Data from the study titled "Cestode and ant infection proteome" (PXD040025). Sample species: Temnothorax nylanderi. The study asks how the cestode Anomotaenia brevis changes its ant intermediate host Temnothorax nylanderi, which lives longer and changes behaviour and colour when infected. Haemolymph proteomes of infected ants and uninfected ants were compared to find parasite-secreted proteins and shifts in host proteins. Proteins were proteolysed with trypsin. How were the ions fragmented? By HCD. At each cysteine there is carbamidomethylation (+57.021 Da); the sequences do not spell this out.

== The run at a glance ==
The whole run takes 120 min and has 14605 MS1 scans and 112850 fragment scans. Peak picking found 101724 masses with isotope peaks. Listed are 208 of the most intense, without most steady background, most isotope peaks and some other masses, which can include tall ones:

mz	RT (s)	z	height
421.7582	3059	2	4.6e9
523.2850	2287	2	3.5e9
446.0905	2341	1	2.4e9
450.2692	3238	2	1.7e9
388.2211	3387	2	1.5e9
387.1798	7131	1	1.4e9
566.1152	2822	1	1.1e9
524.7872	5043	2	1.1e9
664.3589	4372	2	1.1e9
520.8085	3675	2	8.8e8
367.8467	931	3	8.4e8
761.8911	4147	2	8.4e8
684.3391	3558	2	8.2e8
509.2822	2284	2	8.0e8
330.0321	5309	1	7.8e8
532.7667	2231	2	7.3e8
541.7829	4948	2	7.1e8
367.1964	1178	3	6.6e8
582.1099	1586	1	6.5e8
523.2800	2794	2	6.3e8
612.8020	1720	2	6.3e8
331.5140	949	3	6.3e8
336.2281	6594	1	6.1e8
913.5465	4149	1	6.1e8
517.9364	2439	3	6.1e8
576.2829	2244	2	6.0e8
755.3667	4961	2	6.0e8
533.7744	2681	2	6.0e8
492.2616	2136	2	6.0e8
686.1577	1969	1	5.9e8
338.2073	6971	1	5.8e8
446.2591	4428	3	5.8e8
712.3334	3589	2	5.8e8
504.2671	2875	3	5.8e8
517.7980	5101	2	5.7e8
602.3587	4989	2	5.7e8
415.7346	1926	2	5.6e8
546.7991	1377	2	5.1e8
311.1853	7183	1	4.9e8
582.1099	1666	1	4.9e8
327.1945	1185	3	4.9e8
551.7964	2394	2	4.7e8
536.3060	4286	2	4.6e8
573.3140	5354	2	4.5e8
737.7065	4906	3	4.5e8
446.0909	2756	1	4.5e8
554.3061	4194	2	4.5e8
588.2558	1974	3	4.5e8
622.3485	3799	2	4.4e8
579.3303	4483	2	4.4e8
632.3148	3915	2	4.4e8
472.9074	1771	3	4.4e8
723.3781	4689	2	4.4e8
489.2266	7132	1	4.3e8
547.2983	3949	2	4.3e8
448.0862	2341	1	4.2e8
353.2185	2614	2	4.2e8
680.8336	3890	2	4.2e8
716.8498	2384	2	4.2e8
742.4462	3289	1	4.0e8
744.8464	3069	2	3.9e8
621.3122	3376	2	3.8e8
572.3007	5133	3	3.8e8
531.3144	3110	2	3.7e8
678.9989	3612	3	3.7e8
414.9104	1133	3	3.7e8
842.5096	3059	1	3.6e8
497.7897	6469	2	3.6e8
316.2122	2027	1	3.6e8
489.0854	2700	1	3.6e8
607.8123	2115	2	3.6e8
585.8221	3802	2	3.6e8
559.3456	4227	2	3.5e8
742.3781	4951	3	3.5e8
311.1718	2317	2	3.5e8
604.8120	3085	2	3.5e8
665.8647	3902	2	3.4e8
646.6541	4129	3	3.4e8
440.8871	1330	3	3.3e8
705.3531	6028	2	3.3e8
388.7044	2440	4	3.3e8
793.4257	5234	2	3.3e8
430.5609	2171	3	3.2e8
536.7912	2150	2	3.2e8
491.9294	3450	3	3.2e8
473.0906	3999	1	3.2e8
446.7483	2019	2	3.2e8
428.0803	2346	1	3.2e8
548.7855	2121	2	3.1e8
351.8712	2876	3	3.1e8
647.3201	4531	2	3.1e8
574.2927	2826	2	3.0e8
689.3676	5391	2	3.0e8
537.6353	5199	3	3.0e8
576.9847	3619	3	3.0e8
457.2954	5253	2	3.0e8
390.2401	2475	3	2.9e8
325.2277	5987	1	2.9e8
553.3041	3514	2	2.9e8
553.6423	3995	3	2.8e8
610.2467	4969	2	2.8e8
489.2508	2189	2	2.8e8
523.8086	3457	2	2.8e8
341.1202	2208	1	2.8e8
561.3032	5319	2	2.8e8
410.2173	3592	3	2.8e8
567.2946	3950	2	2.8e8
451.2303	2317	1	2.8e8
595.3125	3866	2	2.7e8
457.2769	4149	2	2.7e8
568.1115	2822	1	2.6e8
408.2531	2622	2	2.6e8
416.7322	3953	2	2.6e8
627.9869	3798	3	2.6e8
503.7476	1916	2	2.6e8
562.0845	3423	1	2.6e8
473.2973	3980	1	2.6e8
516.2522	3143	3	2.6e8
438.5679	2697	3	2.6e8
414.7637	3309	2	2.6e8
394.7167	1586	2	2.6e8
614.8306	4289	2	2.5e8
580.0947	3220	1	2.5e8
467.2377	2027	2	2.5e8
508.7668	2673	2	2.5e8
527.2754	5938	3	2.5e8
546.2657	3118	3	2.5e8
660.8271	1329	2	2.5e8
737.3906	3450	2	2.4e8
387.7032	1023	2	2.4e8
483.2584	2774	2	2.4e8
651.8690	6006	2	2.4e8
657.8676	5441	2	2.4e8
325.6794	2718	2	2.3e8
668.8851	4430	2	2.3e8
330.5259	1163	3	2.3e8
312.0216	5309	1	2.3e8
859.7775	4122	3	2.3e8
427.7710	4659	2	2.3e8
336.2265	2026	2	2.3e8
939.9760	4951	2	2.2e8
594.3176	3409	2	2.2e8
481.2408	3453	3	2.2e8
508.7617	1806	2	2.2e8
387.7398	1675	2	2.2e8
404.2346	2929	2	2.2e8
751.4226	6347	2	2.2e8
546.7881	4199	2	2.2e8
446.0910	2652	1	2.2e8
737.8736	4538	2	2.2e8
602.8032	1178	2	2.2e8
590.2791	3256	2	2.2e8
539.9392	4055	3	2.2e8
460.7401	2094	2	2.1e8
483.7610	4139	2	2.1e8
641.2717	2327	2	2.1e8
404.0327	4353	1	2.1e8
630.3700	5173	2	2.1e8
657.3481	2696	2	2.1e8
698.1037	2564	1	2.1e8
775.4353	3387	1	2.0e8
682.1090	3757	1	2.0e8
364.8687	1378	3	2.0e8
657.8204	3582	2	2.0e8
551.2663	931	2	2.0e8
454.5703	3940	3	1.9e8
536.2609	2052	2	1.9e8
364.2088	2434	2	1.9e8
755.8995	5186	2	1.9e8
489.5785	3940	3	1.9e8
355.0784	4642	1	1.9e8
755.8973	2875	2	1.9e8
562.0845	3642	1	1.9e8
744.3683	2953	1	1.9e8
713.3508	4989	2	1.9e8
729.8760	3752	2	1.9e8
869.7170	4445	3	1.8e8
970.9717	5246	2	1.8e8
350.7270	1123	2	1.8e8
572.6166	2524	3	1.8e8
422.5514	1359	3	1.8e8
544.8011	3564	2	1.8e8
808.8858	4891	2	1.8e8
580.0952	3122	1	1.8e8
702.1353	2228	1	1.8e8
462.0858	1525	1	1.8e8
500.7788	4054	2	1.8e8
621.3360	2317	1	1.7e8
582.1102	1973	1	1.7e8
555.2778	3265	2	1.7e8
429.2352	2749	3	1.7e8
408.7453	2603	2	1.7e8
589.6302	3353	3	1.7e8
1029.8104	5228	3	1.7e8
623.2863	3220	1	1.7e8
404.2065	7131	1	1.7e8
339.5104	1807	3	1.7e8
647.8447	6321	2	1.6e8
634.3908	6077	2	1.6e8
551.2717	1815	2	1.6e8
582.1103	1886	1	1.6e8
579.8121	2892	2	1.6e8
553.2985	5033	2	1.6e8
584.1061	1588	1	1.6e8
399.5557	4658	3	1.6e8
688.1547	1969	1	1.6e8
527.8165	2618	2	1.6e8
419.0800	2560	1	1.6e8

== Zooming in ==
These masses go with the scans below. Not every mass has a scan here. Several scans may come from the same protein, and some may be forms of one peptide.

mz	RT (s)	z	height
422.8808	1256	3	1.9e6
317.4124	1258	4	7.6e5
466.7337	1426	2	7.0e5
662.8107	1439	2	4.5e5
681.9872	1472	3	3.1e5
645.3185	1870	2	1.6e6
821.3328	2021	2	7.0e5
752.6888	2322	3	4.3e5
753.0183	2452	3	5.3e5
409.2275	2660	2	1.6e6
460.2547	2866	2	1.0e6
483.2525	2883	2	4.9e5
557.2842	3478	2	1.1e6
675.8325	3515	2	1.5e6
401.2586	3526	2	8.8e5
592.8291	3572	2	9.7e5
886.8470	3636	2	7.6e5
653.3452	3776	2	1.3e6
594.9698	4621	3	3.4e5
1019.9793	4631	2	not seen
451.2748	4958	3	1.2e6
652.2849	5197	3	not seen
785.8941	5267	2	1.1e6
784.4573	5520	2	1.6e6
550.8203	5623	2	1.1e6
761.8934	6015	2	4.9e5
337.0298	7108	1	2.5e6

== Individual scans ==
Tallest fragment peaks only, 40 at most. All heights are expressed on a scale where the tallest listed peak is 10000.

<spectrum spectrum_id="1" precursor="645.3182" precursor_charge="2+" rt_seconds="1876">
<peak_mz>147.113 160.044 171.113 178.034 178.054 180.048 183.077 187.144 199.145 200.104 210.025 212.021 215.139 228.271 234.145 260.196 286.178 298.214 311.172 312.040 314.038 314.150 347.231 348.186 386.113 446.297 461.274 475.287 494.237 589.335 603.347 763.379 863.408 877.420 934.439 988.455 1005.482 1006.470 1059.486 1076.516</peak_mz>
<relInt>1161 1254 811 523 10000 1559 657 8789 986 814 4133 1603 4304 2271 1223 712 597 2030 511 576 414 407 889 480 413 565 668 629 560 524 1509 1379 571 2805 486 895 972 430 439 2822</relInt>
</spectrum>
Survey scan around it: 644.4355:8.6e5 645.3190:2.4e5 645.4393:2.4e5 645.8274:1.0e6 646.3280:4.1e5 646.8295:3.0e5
Possible identities:
  LGANACNGALNSK | 90%
Assigned peaks:
234.145: y2
147.113: y1
171.113: b2
461.274: y4
863.408: y8
589.335: y6
934.439: y9
348.186: y3

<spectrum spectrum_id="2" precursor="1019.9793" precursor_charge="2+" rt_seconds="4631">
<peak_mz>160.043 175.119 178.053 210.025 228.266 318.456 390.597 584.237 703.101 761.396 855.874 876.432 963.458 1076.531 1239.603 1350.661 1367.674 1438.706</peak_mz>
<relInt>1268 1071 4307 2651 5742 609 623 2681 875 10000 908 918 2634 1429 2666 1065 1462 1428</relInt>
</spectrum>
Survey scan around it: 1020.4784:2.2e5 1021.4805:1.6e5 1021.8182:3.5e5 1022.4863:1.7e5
Possible identities:
  QSAENAAQYISDPQFVDR | 90%
Assigned peaks:
761.396: y6
584.237: b6-NH3
1239.603: y10
963.458: y8
1367.674: y11
1076.531: y9
1438.706: y12
175.119: y1
876.432: y7

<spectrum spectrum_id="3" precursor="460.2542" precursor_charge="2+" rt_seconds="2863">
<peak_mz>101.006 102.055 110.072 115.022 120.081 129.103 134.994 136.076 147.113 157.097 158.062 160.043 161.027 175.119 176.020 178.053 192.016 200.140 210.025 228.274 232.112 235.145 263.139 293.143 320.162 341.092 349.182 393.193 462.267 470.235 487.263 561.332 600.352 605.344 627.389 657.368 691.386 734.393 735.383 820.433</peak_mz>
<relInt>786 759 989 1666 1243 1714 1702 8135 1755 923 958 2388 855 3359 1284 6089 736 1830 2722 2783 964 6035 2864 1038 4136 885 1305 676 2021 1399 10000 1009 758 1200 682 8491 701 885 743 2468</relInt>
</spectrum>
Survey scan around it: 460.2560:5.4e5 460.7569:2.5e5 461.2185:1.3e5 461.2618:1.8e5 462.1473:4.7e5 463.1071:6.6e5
Possible identities:
  VYGIPTNR | 99%
Assigned peaks:
487.263: y4
657.368: y6
136.076: Y immonium
235.145: a2
320.162: b3
175.119: y1
263.139: b2
820.433: y7
470.235: y4-NH3
600.352: y5

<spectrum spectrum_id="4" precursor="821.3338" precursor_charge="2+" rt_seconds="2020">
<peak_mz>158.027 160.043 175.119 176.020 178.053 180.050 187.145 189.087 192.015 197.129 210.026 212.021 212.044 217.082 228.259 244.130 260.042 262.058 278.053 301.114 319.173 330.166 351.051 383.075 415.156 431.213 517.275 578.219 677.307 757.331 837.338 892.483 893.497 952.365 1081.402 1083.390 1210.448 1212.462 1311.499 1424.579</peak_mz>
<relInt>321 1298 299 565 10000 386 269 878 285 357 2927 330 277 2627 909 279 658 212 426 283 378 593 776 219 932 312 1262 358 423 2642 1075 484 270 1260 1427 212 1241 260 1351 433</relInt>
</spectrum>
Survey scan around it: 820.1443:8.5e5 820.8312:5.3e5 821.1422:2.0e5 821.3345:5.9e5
Possible identities:
  SELTEEDCCPTGSR as its M+1 isotope | 99%
Assigned peaks:
217.082: b2
1081.402: y9
1311.499: y11
517.275: y5
952.365: y8
1210.448: y10
837.338: y7
189.087: a2
330.166: b3
1424.579: y12
677.307: y6
319.173: y3
431.213: b4
175.119: y1

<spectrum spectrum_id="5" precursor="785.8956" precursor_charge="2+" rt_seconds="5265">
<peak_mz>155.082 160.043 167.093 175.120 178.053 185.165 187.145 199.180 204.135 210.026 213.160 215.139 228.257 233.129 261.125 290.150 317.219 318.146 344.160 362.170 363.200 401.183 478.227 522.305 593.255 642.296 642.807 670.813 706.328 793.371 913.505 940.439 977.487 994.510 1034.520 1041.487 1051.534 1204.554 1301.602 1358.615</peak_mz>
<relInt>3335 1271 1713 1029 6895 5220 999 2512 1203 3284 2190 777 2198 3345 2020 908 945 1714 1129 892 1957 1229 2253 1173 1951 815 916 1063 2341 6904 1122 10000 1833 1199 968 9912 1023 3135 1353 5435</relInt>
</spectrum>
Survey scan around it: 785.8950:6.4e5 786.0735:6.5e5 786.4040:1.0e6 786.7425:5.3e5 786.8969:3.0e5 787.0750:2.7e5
Possible identities:
  VLGPYTFSIDDTSR | 99%
Assigned peaks:
940.439: y8
1041.487: y9
793.371: y7
1358.615: y12
185.165: a2
233.129: internal PY-CO
155.082: internal GP
1204.554: y10
478.227: y4
213.160: b2
261.125: internal PY
363.200: y3
593.255: y5
318.146: internal GPY
1301.602: y11
344.160: internal PYT-H2O
670.813: y12-H2O++
175.120: y1
362.170: internal PYT
642.296: y11-H2O++

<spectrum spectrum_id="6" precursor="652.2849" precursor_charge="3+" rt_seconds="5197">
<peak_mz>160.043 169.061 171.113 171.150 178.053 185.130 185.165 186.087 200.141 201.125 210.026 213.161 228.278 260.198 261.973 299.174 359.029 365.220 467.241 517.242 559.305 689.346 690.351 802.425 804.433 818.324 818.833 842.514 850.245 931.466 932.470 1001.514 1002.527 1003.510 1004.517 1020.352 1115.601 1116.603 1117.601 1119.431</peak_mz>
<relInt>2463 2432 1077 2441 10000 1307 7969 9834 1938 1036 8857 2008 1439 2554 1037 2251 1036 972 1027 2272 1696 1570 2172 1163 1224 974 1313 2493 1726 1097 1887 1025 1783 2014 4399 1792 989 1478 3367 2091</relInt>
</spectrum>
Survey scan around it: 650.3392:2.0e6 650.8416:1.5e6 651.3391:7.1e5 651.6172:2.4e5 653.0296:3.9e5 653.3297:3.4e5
Possible identities: unknown

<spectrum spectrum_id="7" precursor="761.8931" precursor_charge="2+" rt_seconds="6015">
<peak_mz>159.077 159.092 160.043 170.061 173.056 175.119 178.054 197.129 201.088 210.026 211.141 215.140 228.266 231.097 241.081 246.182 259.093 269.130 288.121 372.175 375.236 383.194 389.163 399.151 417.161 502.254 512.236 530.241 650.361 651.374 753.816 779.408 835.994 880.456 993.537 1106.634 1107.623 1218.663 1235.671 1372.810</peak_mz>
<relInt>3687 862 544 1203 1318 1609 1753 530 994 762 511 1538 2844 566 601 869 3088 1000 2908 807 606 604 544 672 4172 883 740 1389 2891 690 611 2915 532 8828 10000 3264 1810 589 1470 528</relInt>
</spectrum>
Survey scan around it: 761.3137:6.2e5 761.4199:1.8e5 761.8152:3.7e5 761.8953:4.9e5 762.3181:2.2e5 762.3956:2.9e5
Possible identities:
  SAEEILTEFQSLR | 99%
Assigned peaks:
993.537: y8
880.456: y7
417.161: b4
159.077: b2
1106.634: y9
259.093: internal EE
779.408: y6
288.121: b3
650.361: y5
175.119: y1
215.140: internal LT
1235.671: y10
530.241: b5
201.088: internal AE
502.254: a5
372.175: internal EEI
512.236: b5-H2O
399.151: b4-H2O
375.236: y3
241.081: internal EE-H2O
231.097: internal TE
197.129: internal LT-H2O

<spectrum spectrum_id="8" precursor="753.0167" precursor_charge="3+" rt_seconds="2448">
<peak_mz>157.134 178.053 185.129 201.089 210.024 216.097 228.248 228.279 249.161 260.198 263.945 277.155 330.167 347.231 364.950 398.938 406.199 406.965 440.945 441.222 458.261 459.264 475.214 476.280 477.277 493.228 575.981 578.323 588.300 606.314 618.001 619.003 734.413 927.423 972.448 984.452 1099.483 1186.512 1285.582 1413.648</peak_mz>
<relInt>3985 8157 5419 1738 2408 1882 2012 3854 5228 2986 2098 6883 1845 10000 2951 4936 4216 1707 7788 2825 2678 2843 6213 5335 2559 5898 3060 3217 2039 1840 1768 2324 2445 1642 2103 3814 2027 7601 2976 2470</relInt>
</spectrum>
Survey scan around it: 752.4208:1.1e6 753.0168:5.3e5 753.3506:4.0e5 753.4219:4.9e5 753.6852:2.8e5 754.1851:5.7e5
Possible identities:
  IAETDSQVQVSN[Deamidated]GSGNIDHER | 90%
Assigned peaks:
1186.512: y11
185.129: b2
157.134: a2
984.452: y9
1285.582: y12
441.222: y3
1413.648: y13
1099.483: y10
927.423: y8

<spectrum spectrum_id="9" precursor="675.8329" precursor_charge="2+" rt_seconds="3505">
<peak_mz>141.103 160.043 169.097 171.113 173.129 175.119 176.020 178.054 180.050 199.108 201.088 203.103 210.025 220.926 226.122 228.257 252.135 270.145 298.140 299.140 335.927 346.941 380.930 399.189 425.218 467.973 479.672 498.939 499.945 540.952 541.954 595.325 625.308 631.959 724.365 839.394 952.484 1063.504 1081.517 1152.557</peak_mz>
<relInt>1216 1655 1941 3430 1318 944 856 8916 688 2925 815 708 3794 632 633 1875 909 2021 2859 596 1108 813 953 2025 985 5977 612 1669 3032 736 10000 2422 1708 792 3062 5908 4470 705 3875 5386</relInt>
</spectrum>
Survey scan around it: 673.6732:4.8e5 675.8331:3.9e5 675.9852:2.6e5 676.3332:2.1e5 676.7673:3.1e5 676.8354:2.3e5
Possible identities:
  TPAEIDEGLYSR | 99%
Assigned peaks:
839.394: y7
1152.557: y10
952.484: y8
1081.517: y9
171.113: a2
724.365: y6
199.108: b2
298.140: internal PAE
595.325: y5
399.189: b4
270.145: b3
169.097: internal PA
625.308: y11++
141.103: internal PA-CO
425.218: y3
175.119: y1
252.135: b3-H2O
201.088: internal AE
1063.504: y9-H2O

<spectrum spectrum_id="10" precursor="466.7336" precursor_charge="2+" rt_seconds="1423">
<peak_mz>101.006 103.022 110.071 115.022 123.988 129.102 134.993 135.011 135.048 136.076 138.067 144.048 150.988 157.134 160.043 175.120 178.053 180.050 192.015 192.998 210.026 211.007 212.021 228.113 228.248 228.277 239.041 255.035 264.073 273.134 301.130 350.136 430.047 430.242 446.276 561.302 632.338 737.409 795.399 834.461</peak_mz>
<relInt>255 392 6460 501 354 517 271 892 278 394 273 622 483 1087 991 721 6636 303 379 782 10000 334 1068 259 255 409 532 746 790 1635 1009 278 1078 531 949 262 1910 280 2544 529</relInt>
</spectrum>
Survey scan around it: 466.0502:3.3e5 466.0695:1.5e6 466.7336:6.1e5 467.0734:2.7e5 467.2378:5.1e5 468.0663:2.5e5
Possible identities:
  HYADLASR | 90%
Assigned peaks:
110.071: H immonium
795.399: y7
632.338: y6
273.134: a2
301.130: b2
446.276: y4
175.120: y1
136.076: Y immonium
350.136: internal YAD
561.302: y5

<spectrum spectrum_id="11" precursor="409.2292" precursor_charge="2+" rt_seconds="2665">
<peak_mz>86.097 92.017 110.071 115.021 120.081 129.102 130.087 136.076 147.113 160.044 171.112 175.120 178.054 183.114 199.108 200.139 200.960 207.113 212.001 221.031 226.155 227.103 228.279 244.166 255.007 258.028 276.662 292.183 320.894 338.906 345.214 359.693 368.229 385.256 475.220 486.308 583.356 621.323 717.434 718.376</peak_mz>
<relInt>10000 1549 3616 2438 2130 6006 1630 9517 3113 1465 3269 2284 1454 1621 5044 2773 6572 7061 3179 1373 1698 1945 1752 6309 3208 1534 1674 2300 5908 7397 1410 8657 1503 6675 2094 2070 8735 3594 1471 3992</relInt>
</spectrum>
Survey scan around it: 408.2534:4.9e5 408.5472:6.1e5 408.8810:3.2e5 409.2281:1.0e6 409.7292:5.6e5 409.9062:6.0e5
Possible identities:
  VPEFTPK | 90%
Assigned peaks:
359.693: y6++
244.166: y2
129.102: y1-H2O
718.376: y6
621.323: y5
147.113: y1
120.081: F immonium
475.220: internal PEFT
226.155: y2-H2O
130.087: y1-NH3
345.214: y3

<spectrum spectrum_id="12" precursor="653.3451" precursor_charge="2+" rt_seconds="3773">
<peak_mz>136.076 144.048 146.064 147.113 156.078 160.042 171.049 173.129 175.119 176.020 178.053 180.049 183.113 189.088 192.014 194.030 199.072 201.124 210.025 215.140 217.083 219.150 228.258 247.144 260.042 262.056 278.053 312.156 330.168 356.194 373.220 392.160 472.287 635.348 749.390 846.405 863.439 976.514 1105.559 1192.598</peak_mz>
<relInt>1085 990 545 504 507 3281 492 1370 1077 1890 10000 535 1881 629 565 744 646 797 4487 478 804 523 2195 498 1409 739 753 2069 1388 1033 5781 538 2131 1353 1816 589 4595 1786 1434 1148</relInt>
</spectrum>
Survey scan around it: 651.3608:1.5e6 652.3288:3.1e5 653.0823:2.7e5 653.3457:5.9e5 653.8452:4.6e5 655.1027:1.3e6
Possible identities:
  LSELNNYVPTR | 99%
Assigned peaks:
373.220: y3
863.439: y7
472.287: y4
312.156: b3-H2O
183.113: b2-H2O
749.390: y6
976.514: y8
1105.559: y9
330.168: b3
173.129: a2
635.348: y5
1192.598: y10
136.076: Y immonium
175.119: y1
356.194: y3-NH3
217.083: internal SE
201.124: b2
199.072: internal SE-H2O
189.088: internal SE-CO
846.405: y7-NH3
392.160: internal NNY

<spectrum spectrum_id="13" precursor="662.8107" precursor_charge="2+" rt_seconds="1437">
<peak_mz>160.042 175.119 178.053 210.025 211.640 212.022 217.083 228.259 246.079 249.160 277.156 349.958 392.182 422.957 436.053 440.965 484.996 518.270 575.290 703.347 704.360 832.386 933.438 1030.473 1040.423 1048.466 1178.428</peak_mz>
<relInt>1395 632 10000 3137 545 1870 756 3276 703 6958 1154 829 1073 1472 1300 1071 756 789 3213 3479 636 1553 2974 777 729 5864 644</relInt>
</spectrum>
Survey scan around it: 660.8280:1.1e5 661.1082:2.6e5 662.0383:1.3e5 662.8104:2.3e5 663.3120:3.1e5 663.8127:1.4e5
Possible identities:
  YIDTEQGGSQAR | 99%
Assigned peaks:
249.160: a2
1048.466: y10
703.347: y7
575.290: y6
933.438: y9
832.386: y8
277.156: b2
392.182: b3
518.270: y5
217.083: internal DT
175.119: y1

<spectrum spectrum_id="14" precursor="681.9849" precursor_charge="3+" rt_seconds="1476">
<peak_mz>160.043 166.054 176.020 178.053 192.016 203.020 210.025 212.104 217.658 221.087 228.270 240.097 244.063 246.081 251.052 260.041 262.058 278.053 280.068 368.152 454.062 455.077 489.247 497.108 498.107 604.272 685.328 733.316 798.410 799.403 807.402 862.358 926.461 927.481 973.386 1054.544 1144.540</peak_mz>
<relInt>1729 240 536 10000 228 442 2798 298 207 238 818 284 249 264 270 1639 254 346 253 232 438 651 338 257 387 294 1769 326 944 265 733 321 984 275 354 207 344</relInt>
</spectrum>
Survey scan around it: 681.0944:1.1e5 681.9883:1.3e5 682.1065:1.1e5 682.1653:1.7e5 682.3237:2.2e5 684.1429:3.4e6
Possible identities:
  IRGQDDLQQQEEDNNNK | 99%
Assigned peaks:
685.328: b6
926.461: b8
798.410: b7
973.386: y8-NH3
489.247: y4
733.316: y6
862.358: y7
604.272: y5
1054.544: b9

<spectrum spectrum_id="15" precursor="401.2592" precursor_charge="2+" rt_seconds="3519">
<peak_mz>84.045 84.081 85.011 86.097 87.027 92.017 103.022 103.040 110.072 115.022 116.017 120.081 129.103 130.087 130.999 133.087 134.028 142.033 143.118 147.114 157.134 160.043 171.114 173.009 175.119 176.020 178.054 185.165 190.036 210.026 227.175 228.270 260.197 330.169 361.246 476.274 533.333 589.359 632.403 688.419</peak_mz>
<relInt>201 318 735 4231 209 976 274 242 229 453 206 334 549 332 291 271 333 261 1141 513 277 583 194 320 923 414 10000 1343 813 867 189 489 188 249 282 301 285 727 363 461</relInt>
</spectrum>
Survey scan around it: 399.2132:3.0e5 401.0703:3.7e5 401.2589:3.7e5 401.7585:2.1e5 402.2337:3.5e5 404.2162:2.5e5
Possible identities:
  IVIDTLK | 95%
Assigned peaks:
86.097: L/I immonium
185.165: a2
589.359: y5
129.103: y1-H2O
147.114: y1
688.419: y6
130.087: y1-NH3
84.081: K-NH3 immonium
476.274: y4
361.246: y3
330.169: internal IDT
260.197: y2

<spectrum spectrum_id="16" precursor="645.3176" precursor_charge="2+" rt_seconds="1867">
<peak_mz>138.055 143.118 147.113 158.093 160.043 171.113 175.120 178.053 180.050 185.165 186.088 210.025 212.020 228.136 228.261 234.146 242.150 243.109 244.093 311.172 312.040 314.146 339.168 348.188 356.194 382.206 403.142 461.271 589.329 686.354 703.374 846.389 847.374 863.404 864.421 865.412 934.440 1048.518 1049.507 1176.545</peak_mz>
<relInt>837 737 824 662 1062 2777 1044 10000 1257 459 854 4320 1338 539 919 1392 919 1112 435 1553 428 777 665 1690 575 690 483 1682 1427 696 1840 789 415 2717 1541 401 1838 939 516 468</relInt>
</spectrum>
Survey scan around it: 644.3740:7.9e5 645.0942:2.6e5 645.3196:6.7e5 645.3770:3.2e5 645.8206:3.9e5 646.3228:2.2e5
Same precursor as scan 1 and at about the same time. Recurring here: that scan's b2, y1, y2, y3, y4, y6, y8 and y9.
Possible identities:
  LGANACNGALNSK | 99%
Assigned peaks:
171.113: b2
863.404: y8
703.374: y7
934.440: y9
348.188: y3
461.271: y4
589.329: y6
234.146: y2
243.109: internal GAN
242.150: b3
147.113: y1
846.389: y8-NH3
314.146: internal GANA
143.118: a2
686.354: y7-NH3
339.168: b4-NH3
356.194: b4
403.142: internal ACNG
1176.545: y12

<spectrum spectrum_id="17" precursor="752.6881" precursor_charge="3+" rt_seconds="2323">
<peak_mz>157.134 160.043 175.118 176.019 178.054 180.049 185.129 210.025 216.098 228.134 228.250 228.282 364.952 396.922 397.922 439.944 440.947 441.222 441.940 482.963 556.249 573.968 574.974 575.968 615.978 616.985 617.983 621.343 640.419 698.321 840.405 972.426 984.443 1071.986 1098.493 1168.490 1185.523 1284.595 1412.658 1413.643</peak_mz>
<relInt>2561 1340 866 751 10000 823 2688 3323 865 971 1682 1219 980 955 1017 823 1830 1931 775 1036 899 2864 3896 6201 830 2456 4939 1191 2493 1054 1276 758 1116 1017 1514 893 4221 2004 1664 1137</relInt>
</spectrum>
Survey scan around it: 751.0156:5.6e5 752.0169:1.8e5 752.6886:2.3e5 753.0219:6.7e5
Against scan 8, this peptide measures about 0.99 Da lighter. Shared peaks include scan 8's b2, y3 and y9. Shifted by that mass: scan 8's y10 to 1098.493, y11 to 1185.523, y12 to 1284.595, y13 to 1412.658.
Possible identities:
  IAETDSQVQVSNGSGNIDHER | 99%
Assigned peaks:
1185.523: y11
185.129: b2
157.134: a2
1284.595: y12
441.222: y3
1412.658: y13
1098.493: y10
840.405: y7
984.443: y9
698.321: y13-NH3++
1071.986: y20++
556.249: y4
1168.490: y11-NH3
175.118: y1

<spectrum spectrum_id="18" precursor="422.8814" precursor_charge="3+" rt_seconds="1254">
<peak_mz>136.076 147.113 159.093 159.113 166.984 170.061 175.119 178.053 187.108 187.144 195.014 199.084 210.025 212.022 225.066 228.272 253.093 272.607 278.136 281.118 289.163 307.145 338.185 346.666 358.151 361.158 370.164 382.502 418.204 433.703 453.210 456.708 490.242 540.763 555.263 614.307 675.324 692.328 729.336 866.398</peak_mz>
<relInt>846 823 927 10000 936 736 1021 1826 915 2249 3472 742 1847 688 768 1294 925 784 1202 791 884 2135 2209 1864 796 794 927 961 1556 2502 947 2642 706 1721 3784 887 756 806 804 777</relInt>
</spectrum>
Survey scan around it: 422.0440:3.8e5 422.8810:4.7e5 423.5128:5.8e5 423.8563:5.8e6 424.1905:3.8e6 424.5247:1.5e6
Possible identities:
  SVTLHDHAVCK | 99%
Assigned peaks:
159.113: a2
433.703: y7++
307.145: y2
540.763: y9++
187.108: b2
614.307: y5
147.113: y1
729.336: y6
866.398: y7
490.242: y8++

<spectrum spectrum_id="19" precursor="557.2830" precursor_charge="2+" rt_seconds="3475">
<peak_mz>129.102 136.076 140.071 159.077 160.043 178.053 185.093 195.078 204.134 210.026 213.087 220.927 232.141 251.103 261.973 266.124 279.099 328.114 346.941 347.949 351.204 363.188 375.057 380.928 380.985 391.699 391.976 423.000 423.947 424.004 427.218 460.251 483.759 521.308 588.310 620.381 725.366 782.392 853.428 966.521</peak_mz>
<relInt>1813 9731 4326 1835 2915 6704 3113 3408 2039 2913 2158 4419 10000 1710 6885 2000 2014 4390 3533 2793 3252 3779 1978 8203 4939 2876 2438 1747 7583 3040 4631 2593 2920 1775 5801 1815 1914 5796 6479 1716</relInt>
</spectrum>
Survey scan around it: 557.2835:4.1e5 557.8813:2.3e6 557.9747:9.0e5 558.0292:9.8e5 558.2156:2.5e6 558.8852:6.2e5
Possible identities:
  YDSQVAVFGK | 90%
Assigned peaks:
136.076: Y immonium
351.204: y3
204.134: y2
279.099: b2
620.381: y6
129.102: y1-H2O
521.308: y5
251.103: a2

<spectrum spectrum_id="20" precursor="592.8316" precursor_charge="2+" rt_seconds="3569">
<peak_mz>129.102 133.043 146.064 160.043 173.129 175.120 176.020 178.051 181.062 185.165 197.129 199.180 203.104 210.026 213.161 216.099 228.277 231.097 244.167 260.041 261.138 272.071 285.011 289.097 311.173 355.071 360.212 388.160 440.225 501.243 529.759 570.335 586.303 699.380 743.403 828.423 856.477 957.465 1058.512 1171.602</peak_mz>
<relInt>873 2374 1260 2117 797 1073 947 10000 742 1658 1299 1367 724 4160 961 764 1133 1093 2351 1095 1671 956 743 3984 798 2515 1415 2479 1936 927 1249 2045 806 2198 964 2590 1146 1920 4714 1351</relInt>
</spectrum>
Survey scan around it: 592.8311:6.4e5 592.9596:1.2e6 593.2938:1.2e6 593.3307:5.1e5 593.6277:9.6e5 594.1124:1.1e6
Possible identities:
  LSQLQEELPK | 99%
Assigned peaks:
828.423: b7
244.167: y2
699.380: b6
570.335: b5
856.477: y7
743.403: y6
311.173: b3-H2O
173.129: a2

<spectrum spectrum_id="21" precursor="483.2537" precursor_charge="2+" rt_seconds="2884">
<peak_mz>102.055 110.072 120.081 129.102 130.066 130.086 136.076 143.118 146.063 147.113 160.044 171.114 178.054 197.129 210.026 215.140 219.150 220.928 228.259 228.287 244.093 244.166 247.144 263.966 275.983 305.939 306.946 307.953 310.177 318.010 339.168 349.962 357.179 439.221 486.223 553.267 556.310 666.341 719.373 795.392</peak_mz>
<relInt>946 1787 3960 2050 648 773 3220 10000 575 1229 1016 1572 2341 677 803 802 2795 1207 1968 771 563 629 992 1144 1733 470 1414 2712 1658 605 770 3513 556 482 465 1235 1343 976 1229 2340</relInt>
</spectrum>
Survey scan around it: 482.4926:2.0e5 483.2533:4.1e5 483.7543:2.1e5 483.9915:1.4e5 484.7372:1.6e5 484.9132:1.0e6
Possible identities:
  GIEINEYK | 95%
Assigned peaks:
143.118: a2
136.076: Y immonium
795.392: y6
129.102: y1-H2O
310.177: y2
171.114: b2
553.267: y4
147.113: y1
102.055: E immonium
130.086: y1-NH3
339.168: internal EIN-H2O
357.179: internal EIN
439.221: y3
486.223: internal EINE

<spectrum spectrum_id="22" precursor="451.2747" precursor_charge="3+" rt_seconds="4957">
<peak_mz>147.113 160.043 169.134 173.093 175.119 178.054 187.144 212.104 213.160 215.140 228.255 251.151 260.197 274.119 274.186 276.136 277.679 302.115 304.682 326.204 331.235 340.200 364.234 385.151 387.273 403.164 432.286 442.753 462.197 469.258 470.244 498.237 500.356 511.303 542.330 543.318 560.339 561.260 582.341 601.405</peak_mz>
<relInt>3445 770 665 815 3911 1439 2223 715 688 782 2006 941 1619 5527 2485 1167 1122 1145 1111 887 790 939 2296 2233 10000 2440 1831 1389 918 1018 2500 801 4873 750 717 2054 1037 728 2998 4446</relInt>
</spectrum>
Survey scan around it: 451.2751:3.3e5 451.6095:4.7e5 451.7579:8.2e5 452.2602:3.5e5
Possible identities:
  ILHFAPLQTALK | 99%
Assigned peaks:
147.113: y1
582.341: b5
364.234: b3
543.318: y5-NH3
432.286: y4
260.197: y2
560.339: y5
469.258: internal LHFA
340.200: b6++
331.235: y3
511.303: b4
542.330: y5-H2O

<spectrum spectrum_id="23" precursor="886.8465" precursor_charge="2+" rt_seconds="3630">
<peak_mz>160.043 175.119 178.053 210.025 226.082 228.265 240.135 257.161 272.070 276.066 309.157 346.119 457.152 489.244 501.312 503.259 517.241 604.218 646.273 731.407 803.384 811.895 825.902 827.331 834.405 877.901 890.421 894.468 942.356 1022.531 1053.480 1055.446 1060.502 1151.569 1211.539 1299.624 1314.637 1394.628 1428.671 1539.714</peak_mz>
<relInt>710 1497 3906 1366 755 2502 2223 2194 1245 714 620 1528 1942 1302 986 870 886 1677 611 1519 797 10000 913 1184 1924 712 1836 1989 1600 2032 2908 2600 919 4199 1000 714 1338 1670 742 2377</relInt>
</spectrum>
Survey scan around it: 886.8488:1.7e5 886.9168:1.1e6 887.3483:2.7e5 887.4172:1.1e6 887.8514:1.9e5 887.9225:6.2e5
Possible identities:
  DCNGDGVIDCDDYVR | 90%
Assigned peaks:
1055.446: y8
257.161: y2-NH3
942.356: y7
175.119: y1
827.331: y6
1211.539: y10
276.066: b2
Likely interfering peptide: QCGQFVYGGCLGNANK/2 at m/z 886.89, with b3 346.119, y5 503.259, y9 890.421, y10 1053.480, y12 1299.624

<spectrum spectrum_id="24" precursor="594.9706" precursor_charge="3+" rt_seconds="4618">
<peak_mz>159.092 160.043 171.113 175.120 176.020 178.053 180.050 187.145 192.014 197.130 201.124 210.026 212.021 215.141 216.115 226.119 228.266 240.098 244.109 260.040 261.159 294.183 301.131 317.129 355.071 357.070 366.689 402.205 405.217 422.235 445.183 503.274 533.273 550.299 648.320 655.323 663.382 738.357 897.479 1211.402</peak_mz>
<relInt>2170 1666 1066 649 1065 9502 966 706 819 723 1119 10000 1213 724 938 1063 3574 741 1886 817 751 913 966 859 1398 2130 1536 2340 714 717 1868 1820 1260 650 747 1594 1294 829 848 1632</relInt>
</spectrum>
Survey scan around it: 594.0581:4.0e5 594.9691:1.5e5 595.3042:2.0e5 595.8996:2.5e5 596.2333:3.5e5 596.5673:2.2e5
Possible identities:
  HYSGPLTEAYIQQFK as its M+1 isotope | 99%
Assigned peaks:
445.183: b4
655.323: b6
663.382: y5
533.273: y4-NH3
301.131: b2
294.183: y2
897.479: y7
738.357: b7-H2O
422.235: y3
405.217: y3-NH3
550.299: y4

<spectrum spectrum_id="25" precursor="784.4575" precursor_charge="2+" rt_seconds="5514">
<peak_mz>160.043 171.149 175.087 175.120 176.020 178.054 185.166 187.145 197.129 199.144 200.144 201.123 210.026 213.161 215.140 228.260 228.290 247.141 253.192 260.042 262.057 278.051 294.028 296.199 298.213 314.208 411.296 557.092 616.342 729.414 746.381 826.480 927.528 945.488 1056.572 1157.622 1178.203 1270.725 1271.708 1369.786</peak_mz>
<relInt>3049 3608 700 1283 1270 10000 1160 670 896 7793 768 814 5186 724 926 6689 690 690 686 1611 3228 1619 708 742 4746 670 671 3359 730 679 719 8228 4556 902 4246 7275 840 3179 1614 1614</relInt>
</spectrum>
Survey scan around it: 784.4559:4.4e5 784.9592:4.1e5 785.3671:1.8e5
Possible identities:
  VVVLTETPLAEQLR | 99%
Assigned peaks:
826.480: y7
199.144: b2
1157.622: y10
298.213: b3
927.528: y8
1056.572: y9
171.149: a2
175.120: y1
185.166: internal VL-CO
215.140: internal LT
197.129: internal LT-H2O
296.199: internal VLT-H2O
616.342: y5
213.161: internal VL
411.296: b4
187.145: internal LT-CO
314.208: internal VLT

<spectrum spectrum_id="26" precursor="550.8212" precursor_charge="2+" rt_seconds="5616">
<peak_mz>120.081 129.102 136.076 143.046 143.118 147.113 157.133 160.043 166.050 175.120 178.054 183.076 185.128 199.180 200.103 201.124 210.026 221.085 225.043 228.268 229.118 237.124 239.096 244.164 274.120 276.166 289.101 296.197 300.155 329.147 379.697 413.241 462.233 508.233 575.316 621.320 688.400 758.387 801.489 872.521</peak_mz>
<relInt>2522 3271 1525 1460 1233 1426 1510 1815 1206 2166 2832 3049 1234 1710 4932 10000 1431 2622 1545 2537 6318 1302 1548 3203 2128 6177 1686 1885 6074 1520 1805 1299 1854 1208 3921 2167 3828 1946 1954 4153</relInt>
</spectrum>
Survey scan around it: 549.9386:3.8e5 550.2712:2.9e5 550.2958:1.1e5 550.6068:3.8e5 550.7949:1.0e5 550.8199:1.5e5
Possible identities:
  DIALILADTR | 99%
Assigned peaks:
201.124: a2
229.118: b2
276.166: y2
300.155: b3
872.521: y8
575.316: y5
688.400: y6
175.120: y1
801.489: y7
462.233: y4
157.133: internal IA-CO
413.241: b4
185.128: internal IA

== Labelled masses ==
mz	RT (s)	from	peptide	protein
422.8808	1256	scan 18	SVTLHDHAVCK	E1 ubiquitin-activating enzyme (A0A6J1PDP3)
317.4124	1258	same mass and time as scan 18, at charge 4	SVTLHDHAVCK	E1 ubiquitin-activating enzyme (A0A6J1PDP3)
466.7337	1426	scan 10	HYADLASR	-
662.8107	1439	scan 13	YIDTEQGGSQAR	Protein transport protein SEC23 (A0A4S2KPU3)
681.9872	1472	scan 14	IRGQDDLQQQEEDNNNK	Prefoldin subunit 2-like (A0A6J1RAZ6)
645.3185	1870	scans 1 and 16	LGANACNGALNSK	lysozyme (A0A6J1QQW7)
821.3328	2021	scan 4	SELTEEDCCPTGSR as its M+1 isotope	E1 ubiquitin-activating enzyme (A0A6J1PDP3)
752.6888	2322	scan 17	IAETDSQVQVSNGSGNIDHER	E1 ubiquitin-activating enzyme (A0A6J1PDP3)
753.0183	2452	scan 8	IAETDSQVQVSN[Deamidated]GSGNIDHER	E1 ubiquitin-activating enzyme (A0A6J1PDP3)
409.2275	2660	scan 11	VPEFTPK	E1 ubiquitin-activating enzyme (A0A6J1PDP3)
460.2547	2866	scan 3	VYGIPTNR	E1 ubiquitin-activating enzyme (A0A6J1PDP3)
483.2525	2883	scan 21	GIEINEYK	Prefoldin subunit 2-like (A0A6J1RAZ6)
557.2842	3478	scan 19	YDSQVAVFGK	E1 ubiquitin-activating enzyme (A0A6J1PDP3)
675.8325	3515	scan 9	TPAEIDEGLYSR	E1 ubiquitin-activating enzyme (A0A6J1PDP3)
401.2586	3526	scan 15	IVIDTLK	Prefoldin subunit 2-like (A0A6J1RAZ6)
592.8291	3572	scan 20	LSQLQEELPK	E1 ubiquitin-activating enzyme (A0A6J1PDP3)
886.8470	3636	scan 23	DCNGDGVIDCDDYVR	a variant or close relative of lysozyme (A0A6J1QQW7)
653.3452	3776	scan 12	LSELNNYVPTR	E1 ubiquitin-activating enzyme (A0A6J1PDP3)
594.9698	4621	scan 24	HYSGPLTEAYIQQFK as its M+1 isotope	E1 ubiquitin-activating enzyme (A0A6J1PDP3)
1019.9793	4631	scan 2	QSAENAAQYISDPQFVDR	E1 ubiquitin-activating enzyme (A0A6J1PDP3)
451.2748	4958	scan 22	ILHFAPLQTALK	E1 ubiquitin-activating enzyme (A0A6J1PDP3)
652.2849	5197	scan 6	unknown	-
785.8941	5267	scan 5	VLGPYTFSIDDTSR	E1 ubiquitin-activating enzyme (A0A6J1PDP3)
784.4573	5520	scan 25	VVVLTETPLAEQLR	E1 ubiquitin-activating enzyme (A0A6J1PDP3)
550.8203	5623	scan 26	DIALILADTR	E1 ubiquitin-activating enzyme (A0A6J1PDP3)
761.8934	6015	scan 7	SAEEILTEFQSLR	Prefoldin subunit 2-like (A0A6J1RAZ6)
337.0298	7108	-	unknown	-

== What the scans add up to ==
- Scans 1, 16 and 23: 2 peptides of lysozyme (LOC112462062, A0A6J1QQW7, Temnothorax curvispinosus) or of its close relatives.
- Scans 2, 3, 4, 5, 8, 9, 11, 12, 17, 18, 19, 20, 22, 24, 25 and 26: 15 peptides of E1 ubiquitin-activating enzyme (LOC112451892, A0A6J1PDP3, Temnothorax curvispinosus). These scans cover residues 67-78, 119-129, 156-195, 204-213, 290-303, 321-332, 455-478, 675-692, 792-799, 813-819 and 824-854 of its 1071 residues.
- Scans 7, 14, 15 and 21: 4 peptides of Prefoldin subunit 2-like (LOC112467471, A0A6J1RAZ6, Temnothorax curvispinosus). These scans cover residues 17-29, 51-57, 107-114 and 121-137 of its 151 residues.